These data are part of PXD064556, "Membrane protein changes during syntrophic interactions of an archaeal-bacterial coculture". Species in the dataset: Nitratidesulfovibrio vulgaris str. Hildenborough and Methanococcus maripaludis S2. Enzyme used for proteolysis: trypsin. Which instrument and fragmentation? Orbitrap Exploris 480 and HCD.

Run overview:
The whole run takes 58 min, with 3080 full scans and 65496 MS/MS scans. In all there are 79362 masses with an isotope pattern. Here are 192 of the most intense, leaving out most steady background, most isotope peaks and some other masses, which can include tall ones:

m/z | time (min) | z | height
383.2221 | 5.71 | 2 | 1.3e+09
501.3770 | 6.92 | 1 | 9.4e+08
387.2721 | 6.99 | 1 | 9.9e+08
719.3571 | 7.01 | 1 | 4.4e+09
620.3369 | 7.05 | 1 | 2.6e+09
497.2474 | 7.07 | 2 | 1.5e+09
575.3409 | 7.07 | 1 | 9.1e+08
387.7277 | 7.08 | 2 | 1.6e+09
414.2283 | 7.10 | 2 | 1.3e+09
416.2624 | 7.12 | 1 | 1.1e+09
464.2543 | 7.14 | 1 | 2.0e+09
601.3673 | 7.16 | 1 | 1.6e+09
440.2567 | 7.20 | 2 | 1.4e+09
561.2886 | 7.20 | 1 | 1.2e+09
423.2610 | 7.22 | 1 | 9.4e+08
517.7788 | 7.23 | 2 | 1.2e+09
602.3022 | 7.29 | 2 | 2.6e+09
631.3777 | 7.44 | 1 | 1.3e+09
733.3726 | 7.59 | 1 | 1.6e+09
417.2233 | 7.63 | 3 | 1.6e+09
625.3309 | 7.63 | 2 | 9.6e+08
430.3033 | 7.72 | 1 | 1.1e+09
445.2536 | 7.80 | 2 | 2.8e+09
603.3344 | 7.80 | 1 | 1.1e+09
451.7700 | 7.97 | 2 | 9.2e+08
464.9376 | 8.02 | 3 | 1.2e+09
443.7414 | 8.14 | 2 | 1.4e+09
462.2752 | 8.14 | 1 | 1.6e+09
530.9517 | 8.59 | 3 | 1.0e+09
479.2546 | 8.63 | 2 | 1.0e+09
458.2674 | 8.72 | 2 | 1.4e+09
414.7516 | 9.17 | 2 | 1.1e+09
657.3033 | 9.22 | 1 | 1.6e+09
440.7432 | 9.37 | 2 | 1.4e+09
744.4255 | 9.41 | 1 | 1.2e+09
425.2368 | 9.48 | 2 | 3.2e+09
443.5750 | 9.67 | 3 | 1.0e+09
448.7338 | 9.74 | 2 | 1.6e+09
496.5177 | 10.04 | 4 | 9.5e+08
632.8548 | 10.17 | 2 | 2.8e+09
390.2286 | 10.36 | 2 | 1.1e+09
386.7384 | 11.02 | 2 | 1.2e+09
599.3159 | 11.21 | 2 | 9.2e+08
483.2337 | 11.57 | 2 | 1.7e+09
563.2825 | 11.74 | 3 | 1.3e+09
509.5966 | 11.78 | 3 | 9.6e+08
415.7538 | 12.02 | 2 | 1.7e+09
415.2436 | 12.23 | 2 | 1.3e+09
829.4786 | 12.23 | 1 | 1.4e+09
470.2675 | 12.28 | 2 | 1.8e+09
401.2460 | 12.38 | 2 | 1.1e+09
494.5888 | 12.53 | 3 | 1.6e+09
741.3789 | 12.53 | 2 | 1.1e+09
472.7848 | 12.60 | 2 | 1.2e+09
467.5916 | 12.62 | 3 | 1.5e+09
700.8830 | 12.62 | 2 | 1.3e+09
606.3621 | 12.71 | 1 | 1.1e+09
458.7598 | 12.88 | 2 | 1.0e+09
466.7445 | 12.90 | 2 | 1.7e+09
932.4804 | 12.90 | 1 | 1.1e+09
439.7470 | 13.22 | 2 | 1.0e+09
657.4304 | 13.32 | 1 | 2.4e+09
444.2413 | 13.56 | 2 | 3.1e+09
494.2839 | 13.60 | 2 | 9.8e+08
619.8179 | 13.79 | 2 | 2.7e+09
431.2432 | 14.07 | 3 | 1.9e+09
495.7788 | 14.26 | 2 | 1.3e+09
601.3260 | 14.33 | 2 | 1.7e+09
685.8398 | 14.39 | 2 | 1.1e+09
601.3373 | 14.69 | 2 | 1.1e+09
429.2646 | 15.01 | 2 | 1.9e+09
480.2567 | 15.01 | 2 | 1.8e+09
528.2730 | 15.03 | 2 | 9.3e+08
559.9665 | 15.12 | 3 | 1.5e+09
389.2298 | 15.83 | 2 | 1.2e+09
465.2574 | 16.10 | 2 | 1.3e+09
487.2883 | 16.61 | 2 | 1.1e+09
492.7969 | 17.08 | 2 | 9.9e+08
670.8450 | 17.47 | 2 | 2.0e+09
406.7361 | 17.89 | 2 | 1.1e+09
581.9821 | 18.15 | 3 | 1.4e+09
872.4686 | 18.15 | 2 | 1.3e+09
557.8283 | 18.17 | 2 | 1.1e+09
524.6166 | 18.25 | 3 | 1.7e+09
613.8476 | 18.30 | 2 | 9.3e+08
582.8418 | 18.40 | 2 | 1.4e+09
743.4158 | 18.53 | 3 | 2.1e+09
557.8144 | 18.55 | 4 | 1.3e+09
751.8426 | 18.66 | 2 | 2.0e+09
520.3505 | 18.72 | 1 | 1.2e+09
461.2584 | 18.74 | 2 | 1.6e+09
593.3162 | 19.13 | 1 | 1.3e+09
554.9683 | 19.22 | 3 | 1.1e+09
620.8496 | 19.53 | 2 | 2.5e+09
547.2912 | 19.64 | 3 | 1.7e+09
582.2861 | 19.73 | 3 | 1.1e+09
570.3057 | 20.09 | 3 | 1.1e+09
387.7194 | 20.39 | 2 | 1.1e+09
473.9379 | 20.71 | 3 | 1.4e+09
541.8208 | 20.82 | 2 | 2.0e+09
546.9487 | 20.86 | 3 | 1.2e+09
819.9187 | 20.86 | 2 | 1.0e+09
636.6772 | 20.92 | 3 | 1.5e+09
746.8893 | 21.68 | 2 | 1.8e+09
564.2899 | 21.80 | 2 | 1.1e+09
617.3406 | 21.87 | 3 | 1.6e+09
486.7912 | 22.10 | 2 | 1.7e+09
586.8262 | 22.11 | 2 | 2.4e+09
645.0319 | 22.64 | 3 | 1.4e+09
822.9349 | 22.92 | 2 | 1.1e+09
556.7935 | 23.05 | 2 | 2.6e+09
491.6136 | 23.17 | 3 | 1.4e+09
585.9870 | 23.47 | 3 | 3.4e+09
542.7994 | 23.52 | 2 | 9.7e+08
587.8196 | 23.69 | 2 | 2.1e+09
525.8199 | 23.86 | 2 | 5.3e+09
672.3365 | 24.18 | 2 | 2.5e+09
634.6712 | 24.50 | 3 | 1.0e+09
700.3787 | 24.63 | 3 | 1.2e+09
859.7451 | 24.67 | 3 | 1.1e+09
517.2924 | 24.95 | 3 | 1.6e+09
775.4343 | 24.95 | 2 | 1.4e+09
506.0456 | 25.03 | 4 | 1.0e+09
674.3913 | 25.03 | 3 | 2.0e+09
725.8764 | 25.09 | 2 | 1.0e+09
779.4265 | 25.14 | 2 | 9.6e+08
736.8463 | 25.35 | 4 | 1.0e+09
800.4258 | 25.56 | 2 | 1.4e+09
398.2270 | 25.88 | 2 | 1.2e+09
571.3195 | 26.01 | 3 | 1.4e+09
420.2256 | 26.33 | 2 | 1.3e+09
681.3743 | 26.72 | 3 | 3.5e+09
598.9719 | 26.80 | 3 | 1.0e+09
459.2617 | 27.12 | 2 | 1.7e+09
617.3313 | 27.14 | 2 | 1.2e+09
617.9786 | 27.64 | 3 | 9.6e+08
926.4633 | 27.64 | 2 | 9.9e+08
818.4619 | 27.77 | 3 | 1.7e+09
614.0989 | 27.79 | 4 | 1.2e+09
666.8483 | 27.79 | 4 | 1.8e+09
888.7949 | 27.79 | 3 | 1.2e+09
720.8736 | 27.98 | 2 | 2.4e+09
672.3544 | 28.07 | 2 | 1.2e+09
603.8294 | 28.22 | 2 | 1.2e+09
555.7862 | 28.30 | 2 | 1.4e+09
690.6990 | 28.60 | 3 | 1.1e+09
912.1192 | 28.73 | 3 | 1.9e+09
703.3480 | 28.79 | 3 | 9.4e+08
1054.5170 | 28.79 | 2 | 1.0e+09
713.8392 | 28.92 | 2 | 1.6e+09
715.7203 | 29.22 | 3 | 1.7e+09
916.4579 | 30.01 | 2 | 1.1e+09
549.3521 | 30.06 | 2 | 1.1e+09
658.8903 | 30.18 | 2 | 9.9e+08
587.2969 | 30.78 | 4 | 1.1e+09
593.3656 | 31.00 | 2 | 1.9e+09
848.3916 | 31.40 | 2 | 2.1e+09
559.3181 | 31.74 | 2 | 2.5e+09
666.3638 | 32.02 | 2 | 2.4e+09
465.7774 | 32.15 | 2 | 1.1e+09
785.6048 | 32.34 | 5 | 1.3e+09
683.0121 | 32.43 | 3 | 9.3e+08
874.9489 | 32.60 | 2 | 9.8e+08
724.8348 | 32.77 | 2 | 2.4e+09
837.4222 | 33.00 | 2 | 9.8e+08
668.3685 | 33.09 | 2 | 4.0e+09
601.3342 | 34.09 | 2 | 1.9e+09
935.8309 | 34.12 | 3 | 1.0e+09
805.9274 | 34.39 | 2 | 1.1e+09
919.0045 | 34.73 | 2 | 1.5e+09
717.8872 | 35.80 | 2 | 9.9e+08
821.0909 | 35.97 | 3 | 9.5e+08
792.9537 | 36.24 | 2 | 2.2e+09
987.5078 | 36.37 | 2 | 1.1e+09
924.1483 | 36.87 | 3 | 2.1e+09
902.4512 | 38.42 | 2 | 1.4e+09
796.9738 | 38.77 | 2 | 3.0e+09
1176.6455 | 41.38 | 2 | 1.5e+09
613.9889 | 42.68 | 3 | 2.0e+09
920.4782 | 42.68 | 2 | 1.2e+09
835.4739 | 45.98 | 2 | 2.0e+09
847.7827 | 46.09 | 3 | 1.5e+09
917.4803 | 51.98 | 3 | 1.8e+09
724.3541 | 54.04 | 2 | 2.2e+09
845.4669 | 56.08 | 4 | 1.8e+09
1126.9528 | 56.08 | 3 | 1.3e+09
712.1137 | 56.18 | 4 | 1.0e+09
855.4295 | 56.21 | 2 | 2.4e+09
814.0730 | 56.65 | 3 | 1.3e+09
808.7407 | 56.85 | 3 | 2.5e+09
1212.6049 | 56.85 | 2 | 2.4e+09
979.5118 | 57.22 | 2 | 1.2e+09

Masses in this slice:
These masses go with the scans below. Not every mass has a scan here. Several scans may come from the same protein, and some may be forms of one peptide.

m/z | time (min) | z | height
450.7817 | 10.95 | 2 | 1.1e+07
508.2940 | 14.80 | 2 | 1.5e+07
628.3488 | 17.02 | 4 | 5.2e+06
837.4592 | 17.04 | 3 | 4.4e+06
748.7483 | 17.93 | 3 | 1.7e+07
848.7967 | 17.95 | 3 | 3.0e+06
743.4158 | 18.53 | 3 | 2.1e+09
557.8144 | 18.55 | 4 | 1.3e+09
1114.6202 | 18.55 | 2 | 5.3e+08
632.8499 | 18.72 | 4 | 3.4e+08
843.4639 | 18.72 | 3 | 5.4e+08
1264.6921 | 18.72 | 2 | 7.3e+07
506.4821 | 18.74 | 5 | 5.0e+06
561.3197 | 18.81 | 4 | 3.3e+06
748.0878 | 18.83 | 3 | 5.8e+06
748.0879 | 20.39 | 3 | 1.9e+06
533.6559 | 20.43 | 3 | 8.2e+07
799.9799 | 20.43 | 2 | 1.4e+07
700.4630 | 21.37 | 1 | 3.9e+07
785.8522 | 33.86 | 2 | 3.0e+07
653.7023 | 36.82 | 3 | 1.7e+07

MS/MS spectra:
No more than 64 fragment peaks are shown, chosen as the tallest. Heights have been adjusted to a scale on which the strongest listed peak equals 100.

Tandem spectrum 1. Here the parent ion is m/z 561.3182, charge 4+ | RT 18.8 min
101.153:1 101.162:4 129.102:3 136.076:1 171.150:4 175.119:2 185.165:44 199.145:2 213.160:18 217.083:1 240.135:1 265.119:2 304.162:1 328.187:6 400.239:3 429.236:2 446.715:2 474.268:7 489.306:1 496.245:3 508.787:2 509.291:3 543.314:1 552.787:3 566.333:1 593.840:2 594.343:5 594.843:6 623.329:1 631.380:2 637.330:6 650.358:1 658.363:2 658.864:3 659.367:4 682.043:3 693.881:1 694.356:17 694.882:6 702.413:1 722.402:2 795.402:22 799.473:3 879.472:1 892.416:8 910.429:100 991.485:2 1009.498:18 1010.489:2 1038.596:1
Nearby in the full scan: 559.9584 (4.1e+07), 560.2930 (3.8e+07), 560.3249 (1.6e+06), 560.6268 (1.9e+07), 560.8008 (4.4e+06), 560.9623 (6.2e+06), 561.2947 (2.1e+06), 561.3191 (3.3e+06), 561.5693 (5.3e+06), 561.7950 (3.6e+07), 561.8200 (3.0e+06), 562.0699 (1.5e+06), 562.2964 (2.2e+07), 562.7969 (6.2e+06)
Interpreted peaks: no ion series assigned
Assignment: no reliable match

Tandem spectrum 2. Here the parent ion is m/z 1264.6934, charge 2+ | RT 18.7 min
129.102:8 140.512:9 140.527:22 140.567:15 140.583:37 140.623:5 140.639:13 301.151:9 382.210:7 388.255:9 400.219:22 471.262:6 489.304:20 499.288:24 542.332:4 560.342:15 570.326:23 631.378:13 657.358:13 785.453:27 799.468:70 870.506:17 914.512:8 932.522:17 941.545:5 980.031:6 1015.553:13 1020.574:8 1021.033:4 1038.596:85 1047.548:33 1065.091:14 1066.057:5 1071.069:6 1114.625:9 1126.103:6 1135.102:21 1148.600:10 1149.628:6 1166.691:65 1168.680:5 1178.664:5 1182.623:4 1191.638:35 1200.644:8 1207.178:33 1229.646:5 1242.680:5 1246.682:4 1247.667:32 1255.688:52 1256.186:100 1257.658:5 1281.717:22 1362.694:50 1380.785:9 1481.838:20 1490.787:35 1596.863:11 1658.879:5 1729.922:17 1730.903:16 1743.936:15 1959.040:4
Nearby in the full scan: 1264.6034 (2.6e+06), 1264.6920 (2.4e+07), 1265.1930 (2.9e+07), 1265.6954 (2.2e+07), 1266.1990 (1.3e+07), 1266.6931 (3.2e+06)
Interpreted peaks:
m/z 1256.186: precursor-NH3^2
m/z 1038.596: y11
m/z 799.468: y8
m/z 1166.691: y12
m/z 1255.688: precursor-H2O^2
m/z 1362.694: b13
m/z 1490.787: b14
m/z 1191.638: b24^2
m/z 1047.548: b10
m/z 1207.178: y24^2
m/z 1247.667: b12
m/z 785.453: b8
m/z 499.288: b5
m/z 570.326: b6
m/z 400.219: b4
m/z 1281.717: y13
m/z 1135.102: b23^2
m/z 1481.838: y15
m/z 489.304: y4
m/z 932.522: b9
m/z 1729.922: b17
m/z 870.506: y9
m/z 560.342: y5
m/z 1743.936: y17
m/z 1065.091: y21^2
m/z 1015.553: y20^2
m/z 631.378: y6
m/z 657.358: b7
m/z 1596.863: y16
m/z 1148.600: b11
m/z 1114.625: y22^2
m/z 1380.785: y14
m/z 301.151: b3
m/z 388.255: y3
m/z 129.102: y1-H2O
m/z 914.512: b9-H2O
m/z 382.210: b4-H2O
m/z 980.031: y19^2
m/z 1071.069: b22^2
m/z 1229.646: b12-H2O
m/z 941.545: y10
m/z 1178.664: y23^2
m/z 1658.879: b16
m/z 1182.623: b24-H2O^2
m/z 542.332: y5-H2O
Assignment: DGKVVASKFDTVDKPAAPAAATQLK
Certainty: firm
Also possible: n/a
Protein: S-layer protein (slp, Q6M088)

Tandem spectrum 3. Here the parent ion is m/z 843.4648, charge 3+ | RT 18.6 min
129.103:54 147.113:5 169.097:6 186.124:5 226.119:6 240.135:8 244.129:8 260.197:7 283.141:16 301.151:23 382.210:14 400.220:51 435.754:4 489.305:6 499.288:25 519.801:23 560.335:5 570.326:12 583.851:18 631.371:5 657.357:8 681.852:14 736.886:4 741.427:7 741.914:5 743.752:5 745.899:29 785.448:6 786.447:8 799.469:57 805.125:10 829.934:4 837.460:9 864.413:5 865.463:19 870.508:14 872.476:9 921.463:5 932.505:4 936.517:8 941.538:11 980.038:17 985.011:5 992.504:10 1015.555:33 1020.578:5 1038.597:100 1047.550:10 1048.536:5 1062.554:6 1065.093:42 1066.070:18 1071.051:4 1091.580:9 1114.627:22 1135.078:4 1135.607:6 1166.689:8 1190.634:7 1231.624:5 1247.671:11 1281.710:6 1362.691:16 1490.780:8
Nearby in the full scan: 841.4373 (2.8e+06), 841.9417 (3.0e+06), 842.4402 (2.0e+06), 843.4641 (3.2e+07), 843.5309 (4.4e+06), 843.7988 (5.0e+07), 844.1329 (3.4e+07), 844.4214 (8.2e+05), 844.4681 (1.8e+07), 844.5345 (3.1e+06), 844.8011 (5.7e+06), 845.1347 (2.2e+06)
The same neutral mass as scan 2, in a different charge state and at about the same time. Recurring here: scan 2's y10, y11, y12, y13, y19^2, y20^2, y21^2 and y22^2.
Interpreted peaks:
m/z 1038.597: y11
m/z 799.469: y8
m/z 129.103: y1-H2O
m/z 400.220: b4
m/z 1065.093: y21^2
m/z 1015.555: y20^2
m/z 745.899: b14^2
m/z 499.288: b5
m/z 301.151: b3
m/z 519.801: y11^2
m/z 1114.627: y22^2
m/z 865.463: b17^2
m/z 583.851: y12^2
m/z 980.038: y19^2
m/z 283.141: b3-H2O
m/z 1362.691: b13
m/z 681.852: b13^2
m/z 870.508: y9
m/z 382.210: b4-H2O
m/z 570.326: b6
m/z 1247.671: b12
m/z 941.538: y10
m/z 805.125: y24^3
m/z 1047.550: b10
m/z 872.476: y17^2
m/z 837.460: precursor-H2O^3
m/z 244.129: internal DK
m/z 240.135: internal PAA
m/z 1490.780: b14
m/z 657.357: b7
m/z 936.517: y18^2
m/z 1166.689: y12
m/z 260.197: y2
m/z 741.427: y15^2
m/z 785.448: b8
m/z 489.305: y4
m/z 169.097: internal PA
m/z 1281.710: y13
m/z 1062.554: b22-NH3^2
m/z 1020.578: y11-H2O
m/z 186.124: internal GK
m/z 147.113: y1
m/z 560.335: y5
m/z 631.371: y6
m/z 985.011: b20^2
m/z 1135.078: b23^2
m/z 829.934: b16^2
m/z 435.754: y9^2
m/z 736.886: b14-H2O^2
m/z 932.505: b9
m/z 1071.051: b22^2
Assignment: DGKVVASKFDTVDKPAAPAAATQLK
Certainty: firm
Also possible: n/a
Protein: S-layer protein (slp, Q6M088)

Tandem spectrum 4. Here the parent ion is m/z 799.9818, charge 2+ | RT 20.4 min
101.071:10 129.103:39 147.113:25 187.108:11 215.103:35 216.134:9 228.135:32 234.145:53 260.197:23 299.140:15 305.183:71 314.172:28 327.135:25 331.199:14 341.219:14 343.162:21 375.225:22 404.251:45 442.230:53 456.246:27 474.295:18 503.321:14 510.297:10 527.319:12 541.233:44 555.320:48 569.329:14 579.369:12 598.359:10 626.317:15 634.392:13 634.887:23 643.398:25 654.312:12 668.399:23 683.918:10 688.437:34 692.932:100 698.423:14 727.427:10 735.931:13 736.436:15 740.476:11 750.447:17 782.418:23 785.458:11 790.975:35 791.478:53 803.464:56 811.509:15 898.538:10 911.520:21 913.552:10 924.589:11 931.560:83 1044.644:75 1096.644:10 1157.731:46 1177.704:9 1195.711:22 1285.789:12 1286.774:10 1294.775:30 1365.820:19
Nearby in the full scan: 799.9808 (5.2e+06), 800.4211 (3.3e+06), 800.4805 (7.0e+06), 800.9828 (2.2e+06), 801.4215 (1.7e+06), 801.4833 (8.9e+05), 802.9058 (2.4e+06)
Interpreted peaks:
m/z 692.932: y13^2
m/z 931.560: y9
m/z 1044.644: y10
m/z 305.183: y3
m/z 803.464: y8
m/z 442.230: b4
m/z 234.145: y2
m/z 791.478: precursor-H2O^2 iso1
m/z 555.320: b5
m/z 1157.731: y11
m/z 404.251: y4
m/z 129.103: y1-H2O
m/z 215.103: b2
m/z 790.975: precursor-H2O^2
m/z 688.437: y7
m/z 228.135: internal VQ
m/z 1294.775: b12
m/z 314.172: b3
m/z 456.246: internal DVQL
m/z 643.398: y12^2
m/z 147.113: y1
m/z 634.887: y12-NH3^2
m/z 668.399: b6
m/z 1195.711: b11
m/z 343.162: internal DVQ
m/z 911.520: b8
m/z 1365.820: b13
m/z 750.447: y14^2
m/z 503.321: y5
m/z 341.219: internal VQL
m/z 634.392: y12-H2O^2
m/z 579.369: y11^2
m/z 527.319: a5
m/z 1285.789: y12
m/z 187.108: a2
m/z 785.458: y8-H2O
m/z 1096.644: b10
m/z 913.552: y9-H2O
m/z 598.359: b11^2
m/z 101.071: imm(Q)
m/z 1177.704: b11-H2O
m/z 216.134: y2-H2O
Assignment: VDVQLLKDGKVVASK
Certainty: firm
Also possible: n/a
Protein: S-layer protein (slp, Q6M088)

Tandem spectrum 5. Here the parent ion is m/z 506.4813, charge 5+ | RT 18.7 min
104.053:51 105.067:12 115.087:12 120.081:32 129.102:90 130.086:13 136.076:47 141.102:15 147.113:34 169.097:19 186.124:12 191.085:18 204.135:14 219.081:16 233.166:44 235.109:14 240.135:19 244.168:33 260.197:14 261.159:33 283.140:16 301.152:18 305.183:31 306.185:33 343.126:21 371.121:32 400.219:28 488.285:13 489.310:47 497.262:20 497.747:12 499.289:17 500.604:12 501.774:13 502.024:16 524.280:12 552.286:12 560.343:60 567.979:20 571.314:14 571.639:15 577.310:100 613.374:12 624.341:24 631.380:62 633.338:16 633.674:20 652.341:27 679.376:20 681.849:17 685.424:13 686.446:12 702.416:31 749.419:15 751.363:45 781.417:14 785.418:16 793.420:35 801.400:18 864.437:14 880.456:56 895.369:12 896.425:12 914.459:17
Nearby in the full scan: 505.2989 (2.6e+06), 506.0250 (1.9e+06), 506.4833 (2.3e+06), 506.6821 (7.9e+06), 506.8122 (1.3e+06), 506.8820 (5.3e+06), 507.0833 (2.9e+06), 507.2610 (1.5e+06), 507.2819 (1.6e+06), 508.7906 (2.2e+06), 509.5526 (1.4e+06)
Same neutral mass as scan 2, in a different charge state and at about the same time. Recurring here: that scan's b3, b4, b5, y4, y5 and y6.
Interpreted peaks:
m/z 577.310: b17^3
m/z 129.102: y1-H2O
m/z 631.380: y6
m/z 560.343: y5
m/z 489.310: y4
m/z 147.113: y1
m/z 120.081: imm(F)
m/z 702.416: y7
m/z 400.219: b4
m/z 624.341: b12^2
m/z 633.674: b19^3 iso1
m/z 240.135: internal PAA
m/z 301.152: b3
m/z 499.289: b5
m/z 681.849: b13^2
m/z 283.140: b3-H2O
m/z 633.338: b19^3
m/z 785.418: b15-H2O^2
m/z 260.197: y2
m/z 130.086: y1-NH3
m/z 524.280: b10^2
m/z 613.374: y6-H2O
Assignment: DGKVVASKFDTVDKPAAPAAATQLK
Certainty: firm
Also possible: n/a
Protein: S-layer protein (slp, Q6M088)

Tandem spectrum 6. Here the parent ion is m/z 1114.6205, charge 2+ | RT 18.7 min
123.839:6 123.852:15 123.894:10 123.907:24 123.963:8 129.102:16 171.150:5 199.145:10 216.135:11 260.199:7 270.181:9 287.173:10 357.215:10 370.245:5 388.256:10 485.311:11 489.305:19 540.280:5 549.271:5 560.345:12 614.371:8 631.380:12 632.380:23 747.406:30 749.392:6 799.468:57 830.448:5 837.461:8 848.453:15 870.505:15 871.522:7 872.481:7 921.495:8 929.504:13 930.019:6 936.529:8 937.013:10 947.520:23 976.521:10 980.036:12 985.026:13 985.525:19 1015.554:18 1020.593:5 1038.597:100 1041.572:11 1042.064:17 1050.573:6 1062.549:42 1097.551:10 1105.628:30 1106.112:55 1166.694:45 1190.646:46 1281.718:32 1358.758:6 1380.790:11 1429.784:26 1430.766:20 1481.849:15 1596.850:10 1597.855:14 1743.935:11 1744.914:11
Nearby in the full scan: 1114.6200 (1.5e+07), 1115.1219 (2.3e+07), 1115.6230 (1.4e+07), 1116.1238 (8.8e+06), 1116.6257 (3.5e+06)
Relative to scan 5, this peptide measures about 300.14 Da lighter. Recurring here: that scan's y2, y4, y5 and y6. Shifted by that mass: that scan's b5 to 199.145 (b2 here).
Interpreted peaks:
m/z 1038.597: y11
m/z 799.468: y8
m/z 1106.112: precursor-NH3^2
m/z 1190.646: b11
m/z 1166.694: y12
m/z 1062.549: b10
m/z 1281.718: y13
m/z 747.406: b7
m/z 1105.628: precursor-H2O^2
m/z 1429.784: b14
m/z 947.520: b9
m/z 632.380: b6
m/z 985.525: b20^2 iso1
m/z 489.305: y4
m/z 1015.554: y20^2
m/z 129.102: y1-H2O
m/z 1481.849: y15
m/z 870.505: y9
m/z 848.453: b8
m/z 1597.855: b16
m/z 985.026: b20^2
m/z 929.504: b9-H2O
m/z 560.345: y5
m/z 980.036: y19^2
m/z 631.380: y6
m/z 485.311: b5
m/z 1380.790: y14
m/z 1041.572: b21^2
m/z 216.135: internal SK
m/z 1743.935: y17
m/z 199.145: b2
m/z 1596.850: y16
m/z 287.173: internal ASK
m/z 357.215: b4
m/z 976.521: b20-NH3^2
m/z 388.256: y3
m/z 270.181: b3
m/z 614.371: b6-H2O
m/z 936.529: y18^2
m/z 260.199: y2
m/z 872.481: y17^2
m/z 1020.593: y11-H2O
m/z 171.150: a2
m/z 540.280: internal PAAATQ
m/z 830.448: b8-H2O
m/z 370.245: y3-H2O
Assignment: VVASKFDTVDKPAAPAAATQLK
Certainty: firm
Also possible: n/a
Protein: S-layer protein (slp, Q6M088)

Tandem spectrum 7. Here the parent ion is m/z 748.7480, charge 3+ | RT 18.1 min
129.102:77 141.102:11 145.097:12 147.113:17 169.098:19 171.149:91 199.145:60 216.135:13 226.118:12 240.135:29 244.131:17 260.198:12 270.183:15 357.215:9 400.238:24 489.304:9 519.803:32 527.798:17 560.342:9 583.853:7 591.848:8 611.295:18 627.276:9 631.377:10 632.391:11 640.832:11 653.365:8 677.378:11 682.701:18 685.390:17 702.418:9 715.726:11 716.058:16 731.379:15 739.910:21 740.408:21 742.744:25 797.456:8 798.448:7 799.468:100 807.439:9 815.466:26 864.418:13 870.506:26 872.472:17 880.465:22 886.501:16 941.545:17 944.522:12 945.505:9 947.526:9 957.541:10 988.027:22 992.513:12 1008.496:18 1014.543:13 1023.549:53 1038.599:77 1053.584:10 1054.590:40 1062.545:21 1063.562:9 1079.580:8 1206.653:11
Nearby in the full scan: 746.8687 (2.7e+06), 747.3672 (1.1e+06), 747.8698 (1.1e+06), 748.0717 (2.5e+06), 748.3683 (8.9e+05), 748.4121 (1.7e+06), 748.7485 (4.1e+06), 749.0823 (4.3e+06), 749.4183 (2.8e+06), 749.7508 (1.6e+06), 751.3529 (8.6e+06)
Against scan 6, the neutral mass is about 16.00 Da heavier. Shared peaks include scan 6's b9, b10, y2, y4, y5, y6, y8 and y9. Shifted by that mass, divided by the ion's charge: that scan's y11 to 1054.590, y17^2 to 880.465, y18^2 to 944.522, y19^2 to 988.027, y20^2 to 1023.549.
Interpreted peaks:
m/z 799.468: y8
m/z 171.149: a2
m/z 129.102: y1-H2O
m/z 199.145: b2
m/z 1023.549: y20^2
m/z 1054.590: y11
m/z 240.135: internal AAP
m/z 870.506: y9
m/z 742.744: precursor-H2O^3
m/z 400.238: y8^2
m/z 988.027: y19^2
m/z 880.465: y17^2
m/z 1062.545: b10
m/z 740.408: y15-H2O^2
m/z 169.098: internal AP
m/z 682.701: y20^3
m/z 244.131: internal DK
m/z 527.798: y11^2
m/z 685.390: y7-NH3
m/z 941.545: y10
m/z 147.113: y1
m/z 716.058: y21^3 iso1
m/z 270.183: b3
m/z 216.135: internal SK
m/z 1014.543: y20-H2O^2
m/z 260.198: y2
m/z 944.522: y18^2
m/z 141.102: internal AP-CO
m/z 715.726: y21^3
m/z 631.377: y6
m/z 560.342: y5
m/z 807.439: b16^2
m/z 947.526: b9
m/z 357.215: b4
m/z 489.304: y4
m/z 702.418: y7
m/z 591.848: y12^2
Assignment: VVASKFDTVDKP(ox)AAPAAATQLK
Certainty: fair
Also possible: VVASKFDTVDKPAAP(ox)AAATQLK (speculative)
Positional isomers that this scan does not fully resolve.
Protein: S-layer protein (slp, Q6M088), if the peptide is right

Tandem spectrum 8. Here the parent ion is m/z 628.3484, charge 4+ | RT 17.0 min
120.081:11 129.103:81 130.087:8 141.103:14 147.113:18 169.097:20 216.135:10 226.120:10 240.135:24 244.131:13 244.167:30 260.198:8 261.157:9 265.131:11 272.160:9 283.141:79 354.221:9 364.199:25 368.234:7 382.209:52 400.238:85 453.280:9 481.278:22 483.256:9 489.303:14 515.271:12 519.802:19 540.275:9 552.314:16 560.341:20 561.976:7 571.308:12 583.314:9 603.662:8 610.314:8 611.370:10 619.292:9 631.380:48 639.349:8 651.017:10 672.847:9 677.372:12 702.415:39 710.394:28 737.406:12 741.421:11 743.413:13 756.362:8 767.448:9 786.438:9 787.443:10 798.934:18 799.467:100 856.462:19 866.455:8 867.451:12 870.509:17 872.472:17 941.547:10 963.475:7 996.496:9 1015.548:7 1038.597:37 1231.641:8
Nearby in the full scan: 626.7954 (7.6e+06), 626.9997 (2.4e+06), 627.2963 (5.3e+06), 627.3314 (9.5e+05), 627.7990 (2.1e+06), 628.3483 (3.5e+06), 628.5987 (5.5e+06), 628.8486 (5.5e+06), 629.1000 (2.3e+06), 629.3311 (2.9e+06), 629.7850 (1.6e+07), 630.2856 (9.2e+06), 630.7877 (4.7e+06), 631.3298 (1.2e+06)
Against scan 5, this peptide measures about 18.01 Da lighter. Recurring here: scan 5's y1, y2, y4, y5, y6 and y7. Shifted by that mass, divided by the ion's charge: scan 5's b3 to 283.141, b4 to 382.209, b5 to 481.278, b10^2 to 515.271, b13^2 to 672.847.
Interpreted peaks:
m/z 799.467: y8
m/z 400.238: y8^2
m/z 129.103: y1-H2O
m/z 283.141: b3
m/z 382.209: b4
m/z 631.380: y6
m/z 702.415: y7
m/z 1038.597: y11
m/z 710.394: y21^3
m/z 364.199: b4-H2O
m/z 240.135: internal PAA
m/z 481.278: b5
m/z 169.097: internal PA
m/z 560.341: y5
m/z 856.462: b17^2
m/z 519.802: y11^2
m/z 798.934: y16^2
m/z 147.113: y1
m/z 872.472: y17^2
m/z 870.509: y9
m/z 552.314: b6
m/z 141.103: internal PA-CO
m/z 489.303: y4
m/z 743.413: y22^3
m/z 244.131: internal DK
m/z 515.271: b10^2
m/z 677.372: y20^3
m/z 571.308: b17^3
m/z 265.131: b3-H2O
m/z 120.081: imm(F)
m/z 741.421: y15^2
m/z 216.135: internal SK
m/z 941.547: y10
m/z 651.017: b20^3
m/z 767.448: b8
m/z 672.847: b13^2
m/z 540.275: internal PAAATQ
m/z 272.160: y5-NH3^2
m/z 453.280: a5
m/z 260.198: y2
m/z 130.087: y1-NH3
m/z 603.662: b18^3
m/z 639.349: b7
m/z 1015.548: y20^2
Assignment: D(-h2o)GKVVASKFDTVDKPAAPAAATQLK
Certainty: good
Also possible: n/a
Protein: S-layer protein (slp, Q6M088)

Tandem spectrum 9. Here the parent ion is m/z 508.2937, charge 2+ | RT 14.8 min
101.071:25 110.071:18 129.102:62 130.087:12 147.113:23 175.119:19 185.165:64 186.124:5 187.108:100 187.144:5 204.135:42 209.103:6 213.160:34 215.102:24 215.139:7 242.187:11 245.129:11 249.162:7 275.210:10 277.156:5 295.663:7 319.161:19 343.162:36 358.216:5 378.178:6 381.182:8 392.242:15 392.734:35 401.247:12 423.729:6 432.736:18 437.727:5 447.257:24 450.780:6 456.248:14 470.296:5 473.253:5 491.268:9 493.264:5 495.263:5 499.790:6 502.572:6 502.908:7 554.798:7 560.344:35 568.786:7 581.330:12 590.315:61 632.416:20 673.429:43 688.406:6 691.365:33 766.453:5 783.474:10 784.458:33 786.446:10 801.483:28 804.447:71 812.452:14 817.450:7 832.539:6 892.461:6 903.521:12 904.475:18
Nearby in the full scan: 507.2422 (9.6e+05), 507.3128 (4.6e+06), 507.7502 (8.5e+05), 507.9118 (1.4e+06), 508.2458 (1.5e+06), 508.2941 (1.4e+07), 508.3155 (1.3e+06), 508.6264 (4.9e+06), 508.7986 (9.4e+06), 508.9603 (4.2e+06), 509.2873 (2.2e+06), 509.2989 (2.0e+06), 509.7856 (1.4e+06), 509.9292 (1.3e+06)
Interpreted peaks:
m/z 187.108: a2
m/z 129.102: y1-H2O
m/z 673.429: y6
m/z 204.135: y2
m/z 343.162: b3
m/z 560.344: y5
m/z 392.734: y7-NH3^2
m/z 784.458: y7-NH3
m/z 801.483: y7
m/z 101.071: imm(Q)
m/z 215.102: b2
m/z 447.257: y4
m/z 147.113: y1
m/z 319.161: y3
m/z 392.242: y7-H2O^2
m/z 812.452: b7
m/z 456.248: b4
m/z 130.087: y1-NH3
m/z 401.247: y7^2
m/z 242.187: internal LK
m/z 783.474: y7-H2O
m/z 450.780: y8^2
m/z 186.124: y2-H2O
m/z 470.296: internal LLKD
Assignment: DVQLLKDGK
Certainty: firm
Also possible: n/a
Protein: S-layer protein (slp, Q6M088)

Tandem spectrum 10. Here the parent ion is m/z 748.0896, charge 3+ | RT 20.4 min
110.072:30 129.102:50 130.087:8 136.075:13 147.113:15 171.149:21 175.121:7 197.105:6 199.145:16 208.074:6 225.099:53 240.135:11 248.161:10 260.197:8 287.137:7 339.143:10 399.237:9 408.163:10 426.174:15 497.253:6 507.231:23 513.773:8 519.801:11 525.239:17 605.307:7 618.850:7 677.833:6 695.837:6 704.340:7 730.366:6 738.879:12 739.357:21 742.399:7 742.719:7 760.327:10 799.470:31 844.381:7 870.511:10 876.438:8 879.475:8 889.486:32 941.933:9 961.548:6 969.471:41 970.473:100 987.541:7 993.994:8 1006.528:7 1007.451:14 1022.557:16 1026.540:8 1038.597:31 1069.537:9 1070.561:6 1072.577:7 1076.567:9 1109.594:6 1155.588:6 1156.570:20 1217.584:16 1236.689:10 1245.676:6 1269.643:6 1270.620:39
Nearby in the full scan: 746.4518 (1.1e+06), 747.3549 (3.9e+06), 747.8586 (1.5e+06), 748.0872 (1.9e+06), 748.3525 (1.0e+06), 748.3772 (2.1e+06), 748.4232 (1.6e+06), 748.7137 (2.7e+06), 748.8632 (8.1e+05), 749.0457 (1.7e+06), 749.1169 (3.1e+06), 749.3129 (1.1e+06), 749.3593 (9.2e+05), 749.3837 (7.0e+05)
Interpreted peaks: no ion series assigned
Assignment: unknown

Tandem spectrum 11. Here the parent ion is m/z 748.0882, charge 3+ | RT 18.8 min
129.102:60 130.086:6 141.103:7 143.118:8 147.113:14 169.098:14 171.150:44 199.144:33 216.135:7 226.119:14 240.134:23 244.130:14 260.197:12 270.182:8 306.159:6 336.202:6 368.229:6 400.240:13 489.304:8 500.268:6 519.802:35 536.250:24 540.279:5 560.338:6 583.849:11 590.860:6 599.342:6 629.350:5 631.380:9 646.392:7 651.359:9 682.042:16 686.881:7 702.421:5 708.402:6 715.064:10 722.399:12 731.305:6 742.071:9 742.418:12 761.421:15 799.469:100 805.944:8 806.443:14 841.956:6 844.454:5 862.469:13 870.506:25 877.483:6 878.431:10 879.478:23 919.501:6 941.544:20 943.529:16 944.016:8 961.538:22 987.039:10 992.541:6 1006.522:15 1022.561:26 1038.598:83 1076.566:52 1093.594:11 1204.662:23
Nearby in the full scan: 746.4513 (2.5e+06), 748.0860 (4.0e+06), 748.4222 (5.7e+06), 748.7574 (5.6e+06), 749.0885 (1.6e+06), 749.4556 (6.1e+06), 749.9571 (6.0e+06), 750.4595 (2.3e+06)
Interpreted peaks: no ion series assigned
Assignment: unknown

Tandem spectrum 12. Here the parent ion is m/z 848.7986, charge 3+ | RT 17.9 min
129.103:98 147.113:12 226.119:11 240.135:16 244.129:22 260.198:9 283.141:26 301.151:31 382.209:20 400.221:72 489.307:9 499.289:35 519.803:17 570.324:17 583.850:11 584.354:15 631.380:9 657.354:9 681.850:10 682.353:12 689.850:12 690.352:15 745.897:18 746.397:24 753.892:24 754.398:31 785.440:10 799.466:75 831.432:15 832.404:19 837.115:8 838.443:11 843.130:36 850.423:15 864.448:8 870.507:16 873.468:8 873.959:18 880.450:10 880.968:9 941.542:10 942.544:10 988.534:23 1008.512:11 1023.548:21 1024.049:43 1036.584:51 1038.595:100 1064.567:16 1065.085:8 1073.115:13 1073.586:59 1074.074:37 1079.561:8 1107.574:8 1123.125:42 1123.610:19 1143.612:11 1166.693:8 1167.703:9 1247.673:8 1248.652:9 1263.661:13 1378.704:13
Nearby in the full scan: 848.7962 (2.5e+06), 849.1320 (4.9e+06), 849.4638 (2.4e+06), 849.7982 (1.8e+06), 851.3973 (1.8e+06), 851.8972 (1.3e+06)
Interpreted peaks: no ion series assigned
Assignment: no peptide assigned

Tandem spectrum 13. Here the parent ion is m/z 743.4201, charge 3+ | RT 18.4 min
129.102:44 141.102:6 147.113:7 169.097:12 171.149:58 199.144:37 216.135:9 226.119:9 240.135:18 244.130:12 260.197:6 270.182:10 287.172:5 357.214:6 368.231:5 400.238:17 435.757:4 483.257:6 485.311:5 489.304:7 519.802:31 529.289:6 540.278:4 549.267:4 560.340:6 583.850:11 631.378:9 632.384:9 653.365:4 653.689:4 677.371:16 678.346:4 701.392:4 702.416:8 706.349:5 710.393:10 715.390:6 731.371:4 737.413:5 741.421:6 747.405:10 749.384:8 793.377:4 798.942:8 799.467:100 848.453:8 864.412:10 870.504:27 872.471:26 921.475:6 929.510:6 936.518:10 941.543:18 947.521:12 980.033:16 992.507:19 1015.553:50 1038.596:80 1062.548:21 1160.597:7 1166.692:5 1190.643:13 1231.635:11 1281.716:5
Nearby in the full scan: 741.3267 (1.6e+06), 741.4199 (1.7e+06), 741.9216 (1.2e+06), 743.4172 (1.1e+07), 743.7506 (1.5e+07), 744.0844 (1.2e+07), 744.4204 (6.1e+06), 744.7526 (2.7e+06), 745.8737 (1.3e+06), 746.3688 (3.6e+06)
Same neutral mass as scan 6, in a different charge state and at about the same time. Recurring here: that scan's y9, y11, y12, y13, y17^2, y18^2, y19^2 and y20^2.
Interpreted peaks:
m/z 799.467: y8
m/z 1038.596: y11
m/z 171.149: a2
m/z 1015.553: y20^2
m/z 129.102: y1-H2O
m/z 199.144: b2
m/z 519.802: y11^2
m/z 870.504: y9
m/z 872.471: y17^2
m/z 1062.548: b10
m/z 240.135: internal PAA
m/z 941.543: y10
m/z 400.238: y8^2
m/z 677.371: y20^3
m/z 980.033: y19^2
m/z 1190.643: b11
m/z 947.521: b9
m/z 244.130: internal DK
m/z 169.097: internal PA
m/z 583.850: y12^2
m/z 936.518: y18^2
m/z 710.393: y21^3
m/z 270.182: b3
m/z 747.405: b7
m/z 632.384: b6
m/z 216.135: internal SK
m/z 631.378: y6
m/z 798.942: y16^2
m/z 702.416: y7
m/z 848.453: b8
m/z 147.113: y1
m/z 489.304: y4
m/z 715.390: b14^2
m/z 741.421: y15^2
m/z 260.197: y2
m/z 560.340: y5
m/z 357.214: b4
m/z 929.510: b9-H2O
m/z 141.102: internal PA-CO
m/z 1166.692: y12
m/z 287.172: internal ASK
m/z 1281.716: y13
m/z 737.413: precursor-H2O^3
m/z 485.311: b5
m/z 368.231: internal KPAA
m/z 435.757: y9^2
m/z 653.689: y19^3
m/z 540.278: internal PAAATQ
Assignment: VVASKFDTVDKPAAPAAATQLK
Certainty: firm
Also possible: n/a
Protein: S-layer protein (slp, Q6M088)

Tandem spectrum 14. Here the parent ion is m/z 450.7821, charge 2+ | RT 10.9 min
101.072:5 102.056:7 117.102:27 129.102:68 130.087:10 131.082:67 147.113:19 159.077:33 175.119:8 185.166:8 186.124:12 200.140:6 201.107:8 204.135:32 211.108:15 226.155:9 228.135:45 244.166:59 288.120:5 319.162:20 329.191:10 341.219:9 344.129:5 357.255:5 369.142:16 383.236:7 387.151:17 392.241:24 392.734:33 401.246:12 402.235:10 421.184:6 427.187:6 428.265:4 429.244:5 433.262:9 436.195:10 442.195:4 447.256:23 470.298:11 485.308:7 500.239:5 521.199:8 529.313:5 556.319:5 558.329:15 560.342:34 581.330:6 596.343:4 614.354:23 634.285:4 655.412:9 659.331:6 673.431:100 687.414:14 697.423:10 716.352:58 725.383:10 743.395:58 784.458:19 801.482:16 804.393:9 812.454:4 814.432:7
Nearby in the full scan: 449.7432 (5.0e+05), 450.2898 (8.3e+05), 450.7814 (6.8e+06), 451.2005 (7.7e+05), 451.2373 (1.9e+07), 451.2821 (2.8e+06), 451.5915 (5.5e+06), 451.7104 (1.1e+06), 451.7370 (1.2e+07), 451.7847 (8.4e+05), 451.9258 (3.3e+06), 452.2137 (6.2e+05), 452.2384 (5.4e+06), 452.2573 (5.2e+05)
Compared with scan 9, the neutral mass is about 115.02 Da lighter. The peaks in common include that scan's y1, y2, y3, y4, y5, y6, y7 and y7^2. Shifted by that mass: scan 9's b3 to 228.135 (b2 here), b4 to 341.219 (b3 here), b7 to 697.423 (b6 here).
Interpreted peaks:
m/z 673.431: y6
m/z 129.102: y1-H2O
m/z 228.135: b2
m/z 560.342: y5
m/z 392.734: y7-NH3^2
m/z 204.135: y2
m/z 392.241: y7-H2O^2
m/z 447.256: y4
m/z 319.162: y3
m/z 147.113: y1
m/z 784.458: y7-NH3
m/z 801.482: y7
m/z 211.108: b2-NH3
m/z 401.246: y7^2
m/z 186.124: y2-H2O
m/z 470.298: internal LLKD
m/z 697.423: b6
m/z 130.087: y1-NH3
m/z 341.219: b3
m/z 655.412: y6-H2O
m/z 200.140: a2
m/z 429.244: y4-H2O
m/z 101.072: imm(Q)
Assignment: VQLLKDGK
Certainty: firm
Also possible: n/a
Protein: S-layer protein (slp, Q6M088)

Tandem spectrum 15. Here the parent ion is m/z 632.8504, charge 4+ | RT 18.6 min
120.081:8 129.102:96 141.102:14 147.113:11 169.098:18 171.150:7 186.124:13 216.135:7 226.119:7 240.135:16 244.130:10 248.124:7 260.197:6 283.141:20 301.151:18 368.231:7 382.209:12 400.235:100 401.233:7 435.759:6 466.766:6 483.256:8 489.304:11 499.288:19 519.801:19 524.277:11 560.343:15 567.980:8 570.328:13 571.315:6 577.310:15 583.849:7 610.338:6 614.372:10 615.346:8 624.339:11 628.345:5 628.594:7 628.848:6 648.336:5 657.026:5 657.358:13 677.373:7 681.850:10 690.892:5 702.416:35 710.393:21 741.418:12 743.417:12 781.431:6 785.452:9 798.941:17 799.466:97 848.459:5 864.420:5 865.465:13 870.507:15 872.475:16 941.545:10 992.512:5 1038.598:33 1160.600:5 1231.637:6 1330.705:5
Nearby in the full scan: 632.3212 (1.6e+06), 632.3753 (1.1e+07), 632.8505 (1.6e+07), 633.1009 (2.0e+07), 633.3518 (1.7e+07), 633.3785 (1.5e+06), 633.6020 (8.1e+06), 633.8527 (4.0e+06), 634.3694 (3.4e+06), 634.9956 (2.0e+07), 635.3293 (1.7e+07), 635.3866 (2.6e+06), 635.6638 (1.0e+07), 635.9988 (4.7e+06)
Same neutral mass as scan 3, in a different charge state and at about the same time. The peaks in common include that scan's y9, y9^2, y10, y11, y11^2, y12^2, y15^2 and y17^2.
Interpreted peaks:
m/z 400.235: y8^2
m/z 799.466: y8
m/z 129.102: y1-H2O
m/z 702.416: y7
m/z 1038.598: y11
m/z 710.393: y21^3
m/z 283.141: b3-H2O
m/z 499.288: b5
m/z 519.801: y11^2
m/z 169.098: internal PA
m/z 301.151: b3
m/z 798.941: y16^2
m/z 240.135: internal PAA
m/z 872.475: y17^2
m/z 560.343: y5
m/z 870.507: y9
m/z 577.310: b17^3
m/z 141.102: internal PA-CO
m/z 657.358: b7
m/z 570.328: b6
m/z 186.124: internal GK
m/z 865.465: b17^2
m/z 741.418: y15^2
m/z 382.209: b4-H2O
m/z 743.417: y22^3
m/z 147.113: y1
m/z 624.339: b12^2
m/z 524.277: b10^2
m/z 489.304: y4
m/z 681.850: b13^2
m/z 244.130: internal DK
m/z 941.545: y10
m/z 785.452: b8
m/z 120.081: imm(F)
m/z 368.231: internal KPAA
m/z 583.849: y12^2
m/z 216.135: internal SK
m/z 677.373: y20^3
m/z 628.594: precursor-NH3^4
m/z 466.766: b9^2
m/z 628.848: precursor-NH3^4 iso1
m/z 260.197: y2
m/z 435.759: y9^2
m/z 628.345: precursor-H2O^4
m/z 657.026: b20^3
m/z 690.892: y14^2
Assignment: DGKVVASKFDTVDKPAAPAAATQLK
Certainty: firm
Also possible: n/a
Protein: S-layer protein (slp, Q6M088)

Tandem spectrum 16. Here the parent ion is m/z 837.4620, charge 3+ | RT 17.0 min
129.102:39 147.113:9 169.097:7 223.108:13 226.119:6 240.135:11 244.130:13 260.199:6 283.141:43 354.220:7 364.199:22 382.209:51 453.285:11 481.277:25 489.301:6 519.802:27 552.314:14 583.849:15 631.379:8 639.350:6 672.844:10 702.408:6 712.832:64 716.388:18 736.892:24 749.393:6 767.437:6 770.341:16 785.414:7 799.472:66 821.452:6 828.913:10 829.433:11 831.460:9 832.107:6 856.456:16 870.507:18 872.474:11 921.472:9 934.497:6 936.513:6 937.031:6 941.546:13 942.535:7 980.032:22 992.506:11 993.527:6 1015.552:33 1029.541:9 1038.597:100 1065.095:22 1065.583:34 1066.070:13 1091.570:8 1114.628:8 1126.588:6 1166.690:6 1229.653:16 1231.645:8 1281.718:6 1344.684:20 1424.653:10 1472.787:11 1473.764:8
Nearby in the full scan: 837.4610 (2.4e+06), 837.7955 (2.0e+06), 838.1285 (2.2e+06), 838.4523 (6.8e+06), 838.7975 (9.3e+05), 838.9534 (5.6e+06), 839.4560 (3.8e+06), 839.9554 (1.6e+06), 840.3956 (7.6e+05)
Same neutral mass as scan 8, at another charge and at about the same time. The peaks in common include that scan's y6, y8, y9, y10, y11, y11^2, y17^2 and y20^2.
Interpreted peaks:
m/z 1038.597: y11
m/z 799.472: y8
m/z 382.209: b4
m/z 283.141: b3
m/z 129.102: y1-H2O
m/z 1015.552: y20^2
m/z 519.802: y11^2
m/z 481.277: b5
m/z 736.892: b14^2
m/z 1065.095: y21^2
m/z 980.032: y19^2
m/z 364.199: b4-H2O
m/z 1344.684: b13
m/z 870.507: y9
m/z 856.456: b17^2
m/z 1229.653: b12
m/z 583.849: y12^2
m/z 552.314: b6
m/z 941.546: y10
m/z 244.130: internal DK
m/z 240.135: internal PAA
m/z 1472.787: b14
m/z 872.474: y17^2
m/z 453.285: a5
m/z 672.844: b13^2
m/z 1029.541: b10
m/z 831.460: precursor-H2O^3
m/z 147.113: y1
m/z 631.379: y6
m/z 1114.628: y22^2
m/z 169.097: internal PA
m/z 785.414: b15^2
m/z 489.301: y4
m/z 767.437: b8
m/z 1281.718: y13
m/z 1166.690: y12
m/z 936.513: y18^2
m/z 639.350: b7
m/z 260.199: y2
Assignment: D(-h2o)GKVVASKFDTVDKPAAPAAATQLK
Certainty: good
Also possible: n/a
Protein: S-layer protein (slp, Q6M088)

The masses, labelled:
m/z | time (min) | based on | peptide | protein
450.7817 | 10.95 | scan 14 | VQLLKDGK | slp
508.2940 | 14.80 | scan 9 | DVQLLKDGK | slp
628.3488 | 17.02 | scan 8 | D(-h2o)GKVVASKFDTVDKPAAPAAATQLK | slp
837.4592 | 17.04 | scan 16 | D(-h2o)GKVVASKFDTVDKPAAPAAATQLK | slp
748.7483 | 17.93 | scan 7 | VVASKFDTVDKP(ox)AAPAAATQLK (uncertain) | slp, if the peptide is right
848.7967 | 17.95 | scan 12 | unlabelled | -
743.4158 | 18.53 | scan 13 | VVASKFDTVDKPAAPAAATQLK | slp
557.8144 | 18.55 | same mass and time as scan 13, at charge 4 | VVASKFDTVDKPAAPAAATQLK | slp
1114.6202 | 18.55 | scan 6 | VVASKFDTVDKPAAPAAATQLK | slp
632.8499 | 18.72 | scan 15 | DGKVVASKFDTVDKPAAPAAATQLK | slp
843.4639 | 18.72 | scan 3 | DGKVVASKFDTVDKPAAPAAATQLK | slp
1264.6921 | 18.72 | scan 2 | DGKVVASKFDTVDKPAAPAAATQLK | slp
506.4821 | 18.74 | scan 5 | DGKVVASKFDTVDKPAAPAAATQLK | slp
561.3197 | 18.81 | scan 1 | unlabelled | -
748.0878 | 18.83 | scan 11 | unlabelled | -
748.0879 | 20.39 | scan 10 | unlabelled | -
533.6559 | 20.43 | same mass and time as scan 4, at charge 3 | VDVQLLKDGKVVASK | slp
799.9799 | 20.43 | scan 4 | VDVQLLKDGKVVASK | slp
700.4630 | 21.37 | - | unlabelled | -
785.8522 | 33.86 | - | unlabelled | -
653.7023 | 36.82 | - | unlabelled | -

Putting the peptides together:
- Scans 2, 3, 4, 5, 6, 8, 9, 13, 14, 15 and 16: 5 peptides of S-layer protein (slp, Q6M088). These scans cover residues 310-341 of its 575 residues. Scan 7 may belong here too.